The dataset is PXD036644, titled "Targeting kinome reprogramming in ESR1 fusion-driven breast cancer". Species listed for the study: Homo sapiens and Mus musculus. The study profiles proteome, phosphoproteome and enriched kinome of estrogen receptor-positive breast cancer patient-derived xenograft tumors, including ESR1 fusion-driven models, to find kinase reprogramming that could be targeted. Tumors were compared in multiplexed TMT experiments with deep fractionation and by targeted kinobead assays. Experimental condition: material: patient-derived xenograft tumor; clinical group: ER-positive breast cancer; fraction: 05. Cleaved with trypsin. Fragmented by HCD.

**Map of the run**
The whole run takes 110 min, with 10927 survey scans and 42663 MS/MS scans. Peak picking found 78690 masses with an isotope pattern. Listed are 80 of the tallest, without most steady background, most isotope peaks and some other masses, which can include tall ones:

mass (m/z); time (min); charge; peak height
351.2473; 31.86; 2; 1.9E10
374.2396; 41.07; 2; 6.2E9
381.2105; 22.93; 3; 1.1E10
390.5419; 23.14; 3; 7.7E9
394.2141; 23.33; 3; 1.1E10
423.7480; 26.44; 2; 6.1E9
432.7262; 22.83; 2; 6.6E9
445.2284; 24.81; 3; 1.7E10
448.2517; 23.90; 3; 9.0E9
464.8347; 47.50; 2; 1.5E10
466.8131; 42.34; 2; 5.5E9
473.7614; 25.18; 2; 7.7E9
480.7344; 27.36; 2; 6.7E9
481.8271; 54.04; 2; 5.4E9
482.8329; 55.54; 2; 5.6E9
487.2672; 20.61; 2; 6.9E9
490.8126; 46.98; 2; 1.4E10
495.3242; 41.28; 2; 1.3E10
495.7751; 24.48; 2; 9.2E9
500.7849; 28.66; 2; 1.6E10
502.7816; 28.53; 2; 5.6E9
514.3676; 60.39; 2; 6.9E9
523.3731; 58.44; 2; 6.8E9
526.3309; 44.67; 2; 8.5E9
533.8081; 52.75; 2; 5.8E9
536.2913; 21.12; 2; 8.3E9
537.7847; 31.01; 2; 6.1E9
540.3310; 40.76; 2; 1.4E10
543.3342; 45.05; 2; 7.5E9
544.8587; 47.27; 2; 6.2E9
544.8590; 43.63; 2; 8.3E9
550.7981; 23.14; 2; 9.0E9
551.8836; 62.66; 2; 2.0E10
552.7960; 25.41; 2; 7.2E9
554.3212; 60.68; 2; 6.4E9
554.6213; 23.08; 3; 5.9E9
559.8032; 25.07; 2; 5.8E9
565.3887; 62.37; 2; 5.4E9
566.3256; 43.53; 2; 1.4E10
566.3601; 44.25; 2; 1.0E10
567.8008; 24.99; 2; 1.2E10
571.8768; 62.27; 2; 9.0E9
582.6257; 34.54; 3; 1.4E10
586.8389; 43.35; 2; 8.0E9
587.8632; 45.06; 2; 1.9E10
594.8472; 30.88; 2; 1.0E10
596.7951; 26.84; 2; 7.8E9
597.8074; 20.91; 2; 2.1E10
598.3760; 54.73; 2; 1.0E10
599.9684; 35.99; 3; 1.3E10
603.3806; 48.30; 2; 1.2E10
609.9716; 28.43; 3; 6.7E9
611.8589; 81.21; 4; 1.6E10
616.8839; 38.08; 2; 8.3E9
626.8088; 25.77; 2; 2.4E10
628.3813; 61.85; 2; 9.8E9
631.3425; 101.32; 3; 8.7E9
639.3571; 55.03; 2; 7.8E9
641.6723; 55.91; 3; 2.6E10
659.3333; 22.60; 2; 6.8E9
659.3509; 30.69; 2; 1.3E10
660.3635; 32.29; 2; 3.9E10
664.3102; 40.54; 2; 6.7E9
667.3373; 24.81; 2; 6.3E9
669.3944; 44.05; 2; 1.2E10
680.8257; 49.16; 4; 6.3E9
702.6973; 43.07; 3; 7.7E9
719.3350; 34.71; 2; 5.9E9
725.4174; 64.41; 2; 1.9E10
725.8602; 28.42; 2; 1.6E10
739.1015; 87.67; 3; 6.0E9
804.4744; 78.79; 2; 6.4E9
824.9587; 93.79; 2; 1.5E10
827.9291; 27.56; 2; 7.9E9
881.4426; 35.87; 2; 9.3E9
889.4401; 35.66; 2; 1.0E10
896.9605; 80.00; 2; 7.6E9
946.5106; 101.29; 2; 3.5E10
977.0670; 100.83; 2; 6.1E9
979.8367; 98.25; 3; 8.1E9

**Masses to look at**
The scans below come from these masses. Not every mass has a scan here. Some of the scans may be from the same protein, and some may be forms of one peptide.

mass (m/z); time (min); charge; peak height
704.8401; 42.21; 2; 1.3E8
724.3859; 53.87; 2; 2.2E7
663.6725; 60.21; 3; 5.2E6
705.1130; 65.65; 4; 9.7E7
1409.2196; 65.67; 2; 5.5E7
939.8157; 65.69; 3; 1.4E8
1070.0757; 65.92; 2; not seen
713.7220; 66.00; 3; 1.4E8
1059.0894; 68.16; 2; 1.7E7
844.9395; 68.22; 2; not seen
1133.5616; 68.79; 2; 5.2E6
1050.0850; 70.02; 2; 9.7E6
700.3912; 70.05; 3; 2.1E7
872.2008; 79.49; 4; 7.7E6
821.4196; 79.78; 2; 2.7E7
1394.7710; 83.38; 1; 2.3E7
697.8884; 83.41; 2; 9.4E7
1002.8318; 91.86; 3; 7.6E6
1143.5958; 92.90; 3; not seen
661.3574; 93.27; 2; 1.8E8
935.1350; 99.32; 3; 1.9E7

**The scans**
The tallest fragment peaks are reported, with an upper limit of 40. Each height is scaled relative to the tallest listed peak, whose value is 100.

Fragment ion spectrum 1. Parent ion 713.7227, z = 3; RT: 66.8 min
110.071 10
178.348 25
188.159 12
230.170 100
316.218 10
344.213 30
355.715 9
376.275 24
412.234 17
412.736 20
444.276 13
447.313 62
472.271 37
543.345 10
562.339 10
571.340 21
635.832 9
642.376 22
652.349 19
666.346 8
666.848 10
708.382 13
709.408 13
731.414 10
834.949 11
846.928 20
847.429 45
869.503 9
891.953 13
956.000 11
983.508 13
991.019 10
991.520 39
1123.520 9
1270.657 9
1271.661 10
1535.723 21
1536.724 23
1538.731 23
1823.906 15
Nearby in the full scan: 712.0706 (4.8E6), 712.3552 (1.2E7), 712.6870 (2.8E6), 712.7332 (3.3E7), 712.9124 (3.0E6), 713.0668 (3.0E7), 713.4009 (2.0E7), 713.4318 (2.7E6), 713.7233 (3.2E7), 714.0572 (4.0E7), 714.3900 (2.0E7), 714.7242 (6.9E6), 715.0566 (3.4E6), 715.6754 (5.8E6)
Fragment annotation: none
Rank 1: not identified

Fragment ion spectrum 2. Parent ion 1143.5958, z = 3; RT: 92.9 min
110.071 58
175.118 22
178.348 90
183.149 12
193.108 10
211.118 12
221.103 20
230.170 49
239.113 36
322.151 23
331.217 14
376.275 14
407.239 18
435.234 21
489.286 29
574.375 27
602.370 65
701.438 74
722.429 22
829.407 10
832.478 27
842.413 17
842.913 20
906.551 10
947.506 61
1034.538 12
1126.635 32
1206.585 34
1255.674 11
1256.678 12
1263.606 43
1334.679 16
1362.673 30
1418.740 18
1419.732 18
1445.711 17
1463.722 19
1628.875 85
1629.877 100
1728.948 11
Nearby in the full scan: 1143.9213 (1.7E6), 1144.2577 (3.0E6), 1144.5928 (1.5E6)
Fragment annotation:
y1 +R	175.12
y6	722.43
y8 +AL	906.55
y10 +GY	1126.64
y11 +E	1255.67
y12 +Y	1418.74
y14 +PI	1628.88
b1 +[+229.1629]-T	331.22
b3 +TG	489.29
b4 +I	602.37
b5 +V	701.44
b6 +M	832.48
b7 +D	947.51
b8 +S	1034.54
b10 +GD	1206.59
b11 +G	1263.61
b12 +V	1362.67
b13 +T	1463.72
b13-18	1445.71
b15-18^2	842.41
a4	574.38
a12	1334.68
int. TH-28	211.12
int. TH-18	221.10
int. TH	239.11
int. P[+15.9949]HA	322.15
int. HTVP	435.23
immonium H	110.07
cleaved tag	230.17
b15-18^2 M+1	842.91
y11 M+1	1256.68
y12 M+1	1419.73
y14 M+1	1629.88
Rank 1: [+229.1629]-TTGIVMDSGDGVTHTVPIYEGYALP[+15.9949]HAILR
Probability correct: 0.45
Could also be: [+229.1629]-TTGIVMDSGDGVTHTVPIYEGYALPH[+15.9949]AILR, 0.25
Too few site-determining ions to place the modification firmly.

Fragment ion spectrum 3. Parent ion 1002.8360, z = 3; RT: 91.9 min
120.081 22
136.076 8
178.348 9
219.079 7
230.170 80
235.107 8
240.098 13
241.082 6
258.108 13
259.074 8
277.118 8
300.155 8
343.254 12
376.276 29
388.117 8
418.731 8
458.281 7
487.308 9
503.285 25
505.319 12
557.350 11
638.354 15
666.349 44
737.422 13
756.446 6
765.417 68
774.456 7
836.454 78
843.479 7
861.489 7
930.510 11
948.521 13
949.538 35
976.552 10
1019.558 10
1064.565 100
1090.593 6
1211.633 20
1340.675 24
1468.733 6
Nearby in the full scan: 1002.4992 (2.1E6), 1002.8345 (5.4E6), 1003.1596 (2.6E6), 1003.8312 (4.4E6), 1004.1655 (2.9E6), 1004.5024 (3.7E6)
Fragment annotation:
y1 +K[+229.1629]	376.28
y2 +E	505.32
y5 +SS[-18.0106]L	774.46
y6 +S	861.49
y7 +S	948.52
y8 +A	1019.56
y9 +A	1090.59
b1 +[+229.1629]-L	343.25
b2 +C[+57.0215]	503.29
b3 +Y	666.35
b4 +V	765.42
b5 +A	836.45
b6 +L	949.54
b7 +D	1064.57
b8 +F	1211.63
b9 +E	1340.68
b10 +Q	1468.73
y2-18	487.31
y5-18	756.45
y6-18	843.48
y7-18	930.51
a3	638.35
a4	737.42
int. M[+15.9949]A	219.08
int. EQ-18	240.10
int. EQ	258.11
int. FE	277.12
int. ALD	300.16
immonium F	120.08
immonium Y	136.08
cleaved tag	230.17
Rank 1: [+229.1629]-LC[+57.0215]YVALDFEQEM[+15.9949]ATAASSSS[-18.0106]LEK[+229.1629]
Probability correct: 0.40
Could also be: [+229.1629]-LC[+57.0215]YVALDFEQEM[+15.9949]ATAASSS[-18.0106]SLEK[+229.1629], 0.40
Too few site-determining ions to place the modification firmly.

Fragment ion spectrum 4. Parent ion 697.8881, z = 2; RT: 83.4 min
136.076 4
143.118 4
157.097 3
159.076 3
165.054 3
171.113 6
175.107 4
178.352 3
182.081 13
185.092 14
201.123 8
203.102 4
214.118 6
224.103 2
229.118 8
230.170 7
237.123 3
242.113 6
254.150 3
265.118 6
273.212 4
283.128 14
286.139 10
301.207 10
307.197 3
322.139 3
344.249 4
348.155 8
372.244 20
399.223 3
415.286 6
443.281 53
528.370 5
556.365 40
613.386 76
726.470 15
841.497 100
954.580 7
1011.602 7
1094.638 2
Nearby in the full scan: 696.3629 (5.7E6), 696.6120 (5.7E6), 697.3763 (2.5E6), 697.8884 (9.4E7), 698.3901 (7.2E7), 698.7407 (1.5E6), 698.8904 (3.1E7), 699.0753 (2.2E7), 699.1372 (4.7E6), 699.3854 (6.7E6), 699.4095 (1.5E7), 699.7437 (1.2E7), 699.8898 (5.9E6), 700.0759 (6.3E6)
Fragment annotation:
y1 +Y	182.08
y2 +T	283.13
b1 +[+229.1629]-A	301.21
b2 +A	372.24
b3 +A	443.28
b4 +I	556.37
b5 +G	613.39
b6 +I	726.47
b7 +D	841.50
b8 +L	954.58
b9 +G	1011.60
y2-18	265.12
b10-18	1094.64
a1	273.21
a2	344.25
a3	415.29
a4	528.37
int. IG-28	143.12
int. GT	159.08
int. IG	171.11
int. TT-28	175.11
int. TT-18	185.09
int. ID-28	201.12
int. TT	203.10
int. ID	229.12
int. GID	286.14
int. IGID	399.22
immonium Y	136.08
cleaved tag	230.17
Rank 1: [+229.1629]-AAAIGIDLGTTY
Probability correct: 0.99

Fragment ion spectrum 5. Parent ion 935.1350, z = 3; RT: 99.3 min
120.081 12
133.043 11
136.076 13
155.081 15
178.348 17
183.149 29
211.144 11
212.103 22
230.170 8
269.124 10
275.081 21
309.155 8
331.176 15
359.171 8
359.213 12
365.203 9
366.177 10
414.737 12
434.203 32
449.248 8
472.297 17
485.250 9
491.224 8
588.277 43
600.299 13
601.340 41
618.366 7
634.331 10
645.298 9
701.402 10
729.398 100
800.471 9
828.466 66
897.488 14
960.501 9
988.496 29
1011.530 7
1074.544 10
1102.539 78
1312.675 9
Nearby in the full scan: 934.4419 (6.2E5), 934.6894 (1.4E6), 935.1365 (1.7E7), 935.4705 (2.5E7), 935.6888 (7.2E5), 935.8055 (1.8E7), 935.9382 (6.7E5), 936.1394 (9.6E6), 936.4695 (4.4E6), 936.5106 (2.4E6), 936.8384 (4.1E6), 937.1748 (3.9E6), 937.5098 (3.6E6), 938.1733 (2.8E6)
Fragment annotation:
y5	434.20
y6 +G	491.22
y7 +P	588.28
y8 +G	645.30
b1 +[+229.1629]-E	359.21
b2 +L	472.30
b3 +E	601.34
b4 +Q	729.40
b5 +V	828.47
b6 +C[+57.0215]	988.50
b7 +N	1102.54
b9 +PI	1312.68
a4	701.40
a5	800.47
a6	960.50
a7	1074.54
int. GP	155.08
int. PI-28	183.15
int. PI	211.14
int. NP	212.10
int. GGPG	269.12
int. C[+57.0215]N	275.08
int. GPGP	309.16
int. PGGF	359.17
int. PGPGG	366.18
immonium F	120.08
immonium C(cam)	133.04
immonium Y	136.08
cleaved tag	230.17
Rank 1: [+229.1629]-ELEQVC[+57.0215]NPIISGLYQGAGGPGPGGFG
Probability correct: 0.90

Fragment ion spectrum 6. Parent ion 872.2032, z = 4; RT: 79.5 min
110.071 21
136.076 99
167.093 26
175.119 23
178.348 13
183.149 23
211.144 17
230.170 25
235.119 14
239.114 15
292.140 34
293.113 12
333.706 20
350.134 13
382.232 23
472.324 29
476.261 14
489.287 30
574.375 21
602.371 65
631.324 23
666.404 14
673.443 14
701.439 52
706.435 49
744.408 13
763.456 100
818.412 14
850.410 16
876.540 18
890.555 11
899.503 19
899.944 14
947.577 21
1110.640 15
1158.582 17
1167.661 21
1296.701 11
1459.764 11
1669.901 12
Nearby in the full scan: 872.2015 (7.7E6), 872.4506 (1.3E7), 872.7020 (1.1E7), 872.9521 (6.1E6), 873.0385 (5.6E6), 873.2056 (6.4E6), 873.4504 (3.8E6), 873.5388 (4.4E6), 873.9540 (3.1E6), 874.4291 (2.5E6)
Fragment annotation:
y1 +R	175.12
y4 +AIL	472.32
y5 +H[+57.0215]	666.40
y5^2	333.71
y6 +P	763.46
y6^2	382.23
y7 +L	876.54
y8 +A	947.58
y9 +Y	1110.64
y10 +G	1167.66
y11 +E	1296.70
y12 +Y	1459.76
y14 +PI	1669.90
b3 +[+229.1629]-TTG	489.29
b4 +I	602.37
b5 +V	701.44
b7-64	899.50
b10-64	1158.58
b15-18^2	850.41
b16-18^2	899.94
a4	574.38
a5	673.44
int. PI-28	183.15
int. PI	211.14
int. TH	239.11
int. PH[+57.0215]	292.14
int. YE	293.11
int. YEG	350.13
int. ALPH[+57.0215]	476.26
immonium H	110.07
immonium Y	136.08
cleaved tag	230.17
Rank 1: [+229.1629]-TTGIVM[+15.9949]DSGDGVTHTVPIYEGYALPH[+57.0215]AILR
Probability correct: 0.35

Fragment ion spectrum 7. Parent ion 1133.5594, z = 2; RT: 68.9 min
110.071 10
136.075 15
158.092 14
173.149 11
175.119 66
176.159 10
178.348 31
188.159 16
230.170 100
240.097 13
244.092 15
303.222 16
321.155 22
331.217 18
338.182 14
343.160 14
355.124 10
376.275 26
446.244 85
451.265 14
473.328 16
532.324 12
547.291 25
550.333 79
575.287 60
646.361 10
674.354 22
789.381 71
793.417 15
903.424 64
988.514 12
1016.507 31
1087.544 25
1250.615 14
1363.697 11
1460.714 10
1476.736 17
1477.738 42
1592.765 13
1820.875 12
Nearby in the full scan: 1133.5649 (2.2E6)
Fragment annotation:
y1 +R	175.12
y2 +Y	338.18
y3 +L	451.27
y4 +V	550.33
y6 +QD	793.42
y12	1477.74
y13 +D	1592.77
y15 +EV	1820.88
b1 +[+229.1629]-T	331.22
b2 +D	446.24
b3 +E	575.29
b4 +V	674.35
b5 +D	789.38
b6 +N	903.42
b7 +L	1016.51
b8 +A	1087.54
y1-17	158.09
y2-17	321.16
y4-18	532.32
a1	303.22
a3	547.29
a4	646.36
a7	988.51
int. QD	244.09
int. DNL	343.16
immonium Y	136.08
cleaved tag	230.17
Rank 1: [+229.1629]-TDEVDNLAQQ[+0.9840]EQDVLYR
Probability correct: 0.50
Could also be: [+229.1629]-TDEVDNLAQ[+0.9840]QEQDVLYR, 0.40
Too few site-determining ions to place the modification firmly.

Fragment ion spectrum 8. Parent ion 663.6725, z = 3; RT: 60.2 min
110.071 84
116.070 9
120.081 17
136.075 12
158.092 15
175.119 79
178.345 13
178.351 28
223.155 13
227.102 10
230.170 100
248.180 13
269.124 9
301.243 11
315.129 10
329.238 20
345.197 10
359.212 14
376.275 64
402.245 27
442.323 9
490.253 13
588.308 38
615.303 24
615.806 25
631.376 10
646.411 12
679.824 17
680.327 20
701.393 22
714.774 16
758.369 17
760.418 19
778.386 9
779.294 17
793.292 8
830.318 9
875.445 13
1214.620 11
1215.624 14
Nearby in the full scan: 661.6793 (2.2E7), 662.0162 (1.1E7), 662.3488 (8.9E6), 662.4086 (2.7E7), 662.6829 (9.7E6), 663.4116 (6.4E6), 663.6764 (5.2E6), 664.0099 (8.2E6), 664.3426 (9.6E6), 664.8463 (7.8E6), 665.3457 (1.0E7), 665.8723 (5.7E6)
Fragment annotation:
y1 +R	175.12
y5	631.38
y6 +E	760.42
y7 +D	875.45
y10 +PEL	1214.62
b1 +[+229.1629]-E	359.21
b2 +M	490.25
b8^2	615.30
b9^2 +E	679.82
y1-17	158.09
b4-17	758.37
cleaved tag	230.17
b8^2 M+1	615.81
b9^2 M+1	680.33
y10 M+1	1215.62
Rank 1: [+229.1629]-EMERPELDELTLER
Probability correct: 0.99

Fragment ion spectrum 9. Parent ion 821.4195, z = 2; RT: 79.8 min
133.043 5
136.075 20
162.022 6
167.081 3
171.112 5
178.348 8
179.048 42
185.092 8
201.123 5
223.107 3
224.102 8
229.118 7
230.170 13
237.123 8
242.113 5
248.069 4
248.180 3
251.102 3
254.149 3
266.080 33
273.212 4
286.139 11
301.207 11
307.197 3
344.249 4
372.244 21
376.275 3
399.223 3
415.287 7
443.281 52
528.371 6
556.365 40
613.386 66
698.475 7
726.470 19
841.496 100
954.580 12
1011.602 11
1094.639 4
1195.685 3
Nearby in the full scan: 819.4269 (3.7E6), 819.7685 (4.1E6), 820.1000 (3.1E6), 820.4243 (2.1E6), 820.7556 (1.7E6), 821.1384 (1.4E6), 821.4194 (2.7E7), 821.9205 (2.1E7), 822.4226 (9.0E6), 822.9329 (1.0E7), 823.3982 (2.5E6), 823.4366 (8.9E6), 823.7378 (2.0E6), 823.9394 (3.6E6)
Against scan 4, the neutral mass is about 247.06 Da heavier. Shared peaks include scan 4's b2, b3, b4, b5, b6, b7, b8 and b9.
Fragment annotation:
y1 +C[+57.0215]	179.05
y2 +S	266.08
b1 +[+229.1629]-A	301.21
b2 +A	372.24
b3 +A	443.28
b4 +I	556.37
b5 +G	613.39
b6 +I	726.47
b7 +D	841.50
b8 +L	954.58
b9 +G	1011.60
y2-18	248.07
b10-18	1094.64
b11-18	1195.69
a1	273.21
a2	344.25
a3	415.29
a4	528.37
a6	698.48
int. IG	171.11
int. ID-28	201.12
int. YS-28	223.11
int. ID	229.12
int. YS	251.10
int. GID	286.14
int. IGID	399.22
immonium C(cam)	133.04
immonium Y	136.08
cleaved tag	230.17
Rank 1: [+229.1629]-AAAIGIDLGTTYSC[+57.0215]
Probability correct: 0.99

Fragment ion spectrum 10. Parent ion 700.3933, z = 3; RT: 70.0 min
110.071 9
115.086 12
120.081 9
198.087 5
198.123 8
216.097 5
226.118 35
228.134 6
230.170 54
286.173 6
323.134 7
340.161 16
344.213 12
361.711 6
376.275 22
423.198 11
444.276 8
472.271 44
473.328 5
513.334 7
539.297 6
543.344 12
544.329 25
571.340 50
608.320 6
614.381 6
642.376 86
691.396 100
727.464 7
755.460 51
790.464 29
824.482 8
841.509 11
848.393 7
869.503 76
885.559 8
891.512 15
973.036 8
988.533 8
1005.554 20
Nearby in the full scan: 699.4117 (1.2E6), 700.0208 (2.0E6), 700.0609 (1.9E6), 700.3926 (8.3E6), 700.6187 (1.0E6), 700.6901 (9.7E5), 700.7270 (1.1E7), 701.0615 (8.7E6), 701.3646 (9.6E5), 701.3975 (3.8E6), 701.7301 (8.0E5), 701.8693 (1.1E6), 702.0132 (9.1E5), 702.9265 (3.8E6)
Fragment annotation:
y1 +K[+229.1629]	376.28
y3 +D[-18.0106]A	544.33
y4 +F	691.40
y5 +V	790.46
y6 +T	891.51
y7 +N	1005.55
b1 +[+229.1629]-N	344.21
b2 +Q	472.27
b3 +V	571.34
b4 +A	642.38
b5 +L	755.46
b6 +N	869.50
y7-17	988.53
a2	444.28
a3	543.34
a4	614.38
a5	727.46
a6	841.51
int. NT-18	198.09
int. PQ-28	198.12
int. NT	216.10
int. PQ	226.12
int. QV	228.13
int. NPQ	340.16
immonium F	120.08
cleaved tag	230.17
Rank 1: [+229.1629]-NQVALNPQNTVFD[-18.0106]AK[+229.1629]
Probability correct: 0.90

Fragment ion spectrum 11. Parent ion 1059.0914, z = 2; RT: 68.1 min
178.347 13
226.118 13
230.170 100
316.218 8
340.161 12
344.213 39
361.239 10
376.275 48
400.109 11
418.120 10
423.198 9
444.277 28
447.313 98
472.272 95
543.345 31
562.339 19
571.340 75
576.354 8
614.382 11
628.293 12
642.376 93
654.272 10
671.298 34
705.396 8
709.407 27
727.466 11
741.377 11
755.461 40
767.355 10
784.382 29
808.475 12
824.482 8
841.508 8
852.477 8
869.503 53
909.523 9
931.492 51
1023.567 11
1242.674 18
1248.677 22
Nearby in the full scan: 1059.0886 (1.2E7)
Against scan 10, this peptide measures about 18.01 Da heavier. Recurring here: scan 10's b1, b2, b3, b4, b5, b6 and y1. Moved by the same mass: that scan's y3 to 562.34, y4 to 709.41, y5 to 808.48, y6 to 909.52, y7 to 1023.57.
Fragment annotation:
y1 +K[+229.1629]	376.28
y2 +A	447.31
y3 +D	562.34
y4 +F	709.41
y5 +V	808.48
y6 +T	909.52
y7 +N	1023.57
y9 +PQ	1248.68
b1 +[+229.1629]-N	344.21
b2 +Q	472.27
b3 +V	571.34
b4 +A	642.38
b5 +L	755.46
b6 +N	869.50
b6-17	852.48
a1	316.22
a2	444.28
a3	543.35
a4	614.38
a5	727.47
a6	841.51
int. PQ	226.12
int. NPQ	340.16
cleaved tag	230.17
Rank 1: [+229.1629]-NQVALNPQNTVFDAK[+229.1629]
Probability correct: 0.99

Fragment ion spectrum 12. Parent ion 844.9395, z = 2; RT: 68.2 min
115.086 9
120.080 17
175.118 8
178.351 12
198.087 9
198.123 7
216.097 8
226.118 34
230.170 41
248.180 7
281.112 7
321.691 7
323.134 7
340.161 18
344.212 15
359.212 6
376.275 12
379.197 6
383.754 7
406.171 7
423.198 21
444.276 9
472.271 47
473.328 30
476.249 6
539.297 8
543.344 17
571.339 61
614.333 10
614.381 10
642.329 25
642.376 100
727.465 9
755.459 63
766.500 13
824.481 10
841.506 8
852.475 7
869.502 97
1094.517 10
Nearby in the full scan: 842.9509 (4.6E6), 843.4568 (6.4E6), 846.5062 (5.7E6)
Compared with scan 11, the neutral mass is about 428.30 Da lighter. Recurring here: scan 11's b1, b2, b3, b4, b5 and b6.
Fragment annotation:
y2 +FD	281.11
b1 +[+229.1629]-N	344.21
b2 +Q	472.27
b3 +V	571.34
b4 +A	642.38
b5 +L	755.46
b6 +N	869.50
b6-17	852.48
a2	444.28
a3	543.34
a4	614.38
a5	727.47
a6	841.51
int. NT-18	198.09
int. PQ-28	198.12
int. NT	216.10
int. PQ	226.12
int. NPQ	340.16
immonium F	120.08
cleaved tag	230.17
Rank 1: [+229.1629]-NQVALNPQNTVFD
Probability correct: 0.99

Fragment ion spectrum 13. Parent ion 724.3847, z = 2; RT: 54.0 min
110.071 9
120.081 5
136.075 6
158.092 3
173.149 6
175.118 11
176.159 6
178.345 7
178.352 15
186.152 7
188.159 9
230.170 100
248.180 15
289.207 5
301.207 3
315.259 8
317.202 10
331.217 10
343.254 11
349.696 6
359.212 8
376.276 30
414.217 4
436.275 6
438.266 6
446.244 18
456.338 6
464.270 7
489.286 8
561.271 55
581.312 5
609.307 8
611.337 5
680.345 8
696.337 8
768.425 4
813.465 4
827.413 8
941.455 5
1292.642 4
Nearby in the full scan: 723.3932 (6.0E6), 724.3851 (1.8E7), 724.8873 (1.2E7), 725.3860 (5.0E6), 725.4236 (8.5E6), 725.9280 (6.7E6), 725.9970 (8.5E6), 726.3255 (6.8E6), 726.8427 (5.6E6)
Fragment annotation:
y1 +K[+229.1629]	376.28
y4 +FNM	768.43
b1 +[+229.1629]-E	359.21
b2 +S	446.24
b3 +Y	609.31
b4 +A	680.35
b5 +F	827.41
b6 +N	941.46
a1	331.22
a3	581.31
immonium F	120.08
immonium Y	136.08
cleaved tag	230.17
Rank 1: [+229.1629]-ESYAFNMK[+229.1629]
Probability correct: 0.99

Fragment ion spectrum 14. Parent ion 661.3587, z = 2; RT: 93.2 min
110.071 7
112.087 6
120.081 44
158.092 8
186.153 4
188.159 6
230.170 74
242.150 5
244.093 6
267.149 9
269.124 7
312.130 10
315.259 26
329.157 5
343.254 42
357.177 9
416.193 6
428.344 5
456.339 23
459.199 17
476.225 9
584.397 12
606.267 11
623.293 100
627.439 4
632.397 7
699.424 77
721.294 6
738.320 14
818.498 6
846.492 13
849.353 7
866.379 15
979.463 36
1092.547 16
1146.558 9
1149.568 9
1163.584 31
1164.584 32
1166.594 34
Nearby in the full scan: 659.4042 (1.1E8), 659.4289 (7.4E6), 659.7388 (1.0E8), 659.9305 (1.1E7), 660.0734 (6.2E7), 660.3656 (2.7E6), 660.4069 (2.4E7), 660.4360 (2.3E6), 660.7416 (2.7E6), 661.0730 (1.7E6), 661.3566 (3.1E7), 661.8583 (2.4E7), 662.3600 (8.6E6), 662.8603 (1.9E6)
Fragment annotation:
y3 +N[-17.0265]GR	329.16
y4 +F	476.23
y5 +F	623.29
y6 +D	738.32
y7 +Q	866.38
y8 +L	979.46
b1 +[+229.1629]-L	343.25
b2 +L	456.34
b3 +Q	584.40
b4 +D	699.42
b5 +F	846.49
y1-17	158.09
y3-17	312.13
y4-17	459.20
y5-17	606.27
y6-17	721.29
y7-17	849.35
a1	315.26
a2	428.34
a5	818.50
int. LQ	242.15
int. QD	244.09
int. LQD	357.18
immonium R-17	112.09
immonium F	120.08
cleaved tag	230.17
Rank 1: [+229.1629]-LLQDFFN[-17.0265]GR
Probability correct: 0.65

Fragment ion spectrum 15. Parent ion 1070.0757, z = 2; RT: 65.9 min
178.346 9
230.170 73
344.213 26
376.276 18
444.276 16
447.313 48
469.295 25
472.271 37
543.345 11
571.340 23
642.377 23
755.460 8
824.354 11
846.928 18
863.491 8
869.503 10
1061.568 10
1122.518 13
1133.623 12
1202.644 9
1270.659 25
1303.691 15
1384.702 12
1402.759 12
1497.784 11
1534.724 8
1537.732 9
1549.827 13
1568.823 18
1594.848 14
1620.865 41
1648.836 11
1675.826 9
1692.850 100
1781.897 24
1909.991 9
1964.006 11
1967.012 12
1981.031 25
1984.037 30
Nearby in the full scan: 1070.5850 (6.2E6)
Compared with scan 11, this peptide measures about 21.97 Da heavier. The peaks in common include scan 11's b1, b2, b3, b4, b5, b6, y1 and y2. Shifted by that mass: that scan's y9 to 1270.66.
Fragment annotation:
y1 +K[+229.1629]	376.28
y2 +A	447.31
y9	1270.66
y10 +N	1384.70
y11 +L	1497.78
y12 +A	1568.82
b1 +[+229.1629]-N	344.21
b2 +Q	472.27
b3 +V	571.34
b4 +A	642.38
b5 +L	755.46
b6 +N	869.50
b13	1692.85
b13-17	1675.83
a2	444.28
a3	543.35
p-17^2	1061.57
cleaved tag	230.17
Rank 1: [+229.1629]-NQVALNPQNTVFDAK[+229.1629], carrying a sodium ion in place of a proton (+21.982 Da) at an undetermined site
Probability correct: 0.90

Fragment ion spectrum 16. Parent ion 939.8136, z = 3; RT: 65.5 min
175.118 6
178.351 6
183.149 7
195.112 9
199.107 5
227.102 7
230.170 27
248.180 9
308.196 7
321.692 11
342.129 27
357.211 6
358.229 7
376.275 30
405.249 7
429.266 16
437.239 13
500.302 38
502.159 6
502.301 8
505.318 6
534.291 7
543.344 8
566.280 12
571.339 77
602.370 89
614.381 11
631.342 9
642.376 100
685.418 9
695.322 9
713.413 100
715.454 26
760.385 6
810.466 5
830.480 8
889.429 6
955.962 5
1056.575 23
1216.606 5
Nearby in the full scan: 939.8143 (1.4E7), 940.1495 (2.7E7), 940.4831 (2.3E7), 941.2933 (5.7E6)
Fragment annotation:
y1 +K[+229.1629]	376.28
y2 +E	505.32
y3 +P	602.37
y4 +L	715.45
y5 +D	830.48
y7 +PE	1056.58
y8 +C[+57.0215]	1216.61
y14^2	955.96
b2 +[+229.1629]-GA	358.23
b3 +A	429.27
b4 +A	500.30
b5 +A	571.34
b6 +A	642.38
b7 +A	713.41
b8 +P	810.47
a5	543.34
a6	614.38
a7	685.42
int. PP	195.11
int. PE-28	199.11
int. PE	227.10
int. PPI	308.20
int. PED	342.13
int. PPPI	405.25
int. PPIE	437.24
int. C[+57.0215]PED	502.16
int. PPPPI	502.30
int. PPPIE	534.29
int. PPIEE	566.28
int. PPPPIE	631.34
int. PPIEEE	695.32
cleaved tag	230.17
Rank 1: [+229.1629]-GAAAAAAPPPPIEEEC[+57.0215]PEDLPEK[+229.1629]
Probability correct: 0.99

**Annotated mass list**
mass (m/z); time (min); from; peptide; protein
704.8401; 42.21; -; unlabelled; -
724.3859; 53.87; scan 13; [+229.1629]-ESYAFNMK[+229.1629]; HSPA1A (or a close relative)
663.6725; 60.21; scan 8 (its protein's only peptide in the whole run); [+229.1629]-EMERPELDELTLER; JADE2 (rests on one peptide)
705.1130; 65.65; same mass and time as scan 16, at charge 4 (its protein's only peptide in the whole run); [+229.1629]-GAAAAAAPPPPIEEEC[+57.0215]PEDLPEK[+229.1629]; PEG10 (rests on one peptide)
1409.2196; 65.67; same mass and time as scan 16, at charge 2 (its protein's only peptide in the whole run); [+229.1629]-GAAAAAAPPPPIEEEC[+57.0215]PEDLPEK[+229.1629]; PEG10 (rests on one peptide)
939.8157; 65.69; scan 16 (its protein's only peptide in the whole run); [+229.1629]-GAAAAAAPPPPIEEEC[+57.0215]PEDLPEK[+229.1629]; PEG10 (rests on one peptide)
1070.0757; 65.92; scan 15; [+229.1629]-NQVALNPQNTVFDAK[+229.1629] with a sodium ion in place of a proton (+21.982 Da); the site is not settled; HSPA1A (or a close relative)
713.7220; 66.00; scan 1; unlabelled; -
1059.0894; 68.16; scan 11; [+229.1629]-NQVALNPQNTVFDAK[+229.1629]; HSPA1A (or a close relative)
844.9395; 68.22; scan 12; [+229.1629]-NQVALNPQNTVFD; HSPA1A (or a close relative)
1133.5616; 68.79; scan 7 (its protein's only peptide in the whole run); [+229.1629]-TDEVDNLAQQ[+0.9840]EQDVLYR (site uncertain); JADE2 (rests on one peptide)
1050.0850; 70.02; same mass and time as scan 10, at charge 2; [+229.1629]-NQVALNPQNTVFD[-18.0106]AK[+229.1629]; HSPA1A (or a close relative)
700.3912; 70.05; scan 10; [+229.1629]-NQVALNPQNTVFD[-18.0106]AK[+229.1629]; HSPA1A (or a close relative)
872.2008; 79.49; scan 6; [+229.1629]-TTGIVM[+15.9949]DSGDGVTHTVPIYEGYALPH[+57.0215]AILR (only a guess); ACTG1 (or a close relative), if the peptide is right
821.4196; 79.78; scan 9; [+229.1629]-AAAIGIDLGTTYSC[+57.0215]; HSPA1A
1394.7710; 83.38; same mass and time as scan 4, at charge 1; [+229.1629]-AAAIGIDLGTTY; HSPA1A
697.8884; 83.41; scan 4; [+229.1629]-AAAIGIDLGTTY; HSPA1A
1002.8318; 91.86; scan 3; [+229.1629]-LC[+57.0215]YVALDFEQEM[+15.9949]ATAASSSS[-18.0106]LEK[+229.1629] (site uncertain); ACTG1 (or a close relative)
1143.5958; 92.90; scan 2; [+229.1629]-TTGIVMDSGDGVTHTVPIYEGYALP[+15.9949]HAILR (only a guess); ACTG1 (or a close relative), if the peptide is right
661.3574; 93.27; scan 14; [+229.1629]-LLQDFFN[-17.0265]GR (uncertain); HSPA1A (or a close relative), if the peptide is right
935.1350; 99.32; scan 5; [+229.1629]-ELEQVC[+57.0215]NPIISGLYQGAGGPGPGGFG; HSPA1A

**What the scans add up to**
- Scans 4, 5, 9, 10, 11, 12, 13 and 15: 6 peptides of Heat shock 70 kDa protein 1A (HSPA1A, P0DMV8). These scans cover residues 4-17, 57-71, 543-550 and 598-623 of its 641 residues. 3 of the peptides could also come from a close relative. Scan 14 may belong here too.
- Scans 7 and 8: 2 peptides of E3 ubiquitin-protein ligase Jade-2 (JADE2, Q9NQC1). These scans cover residues 156-169 and 448-464 of its 790 residues.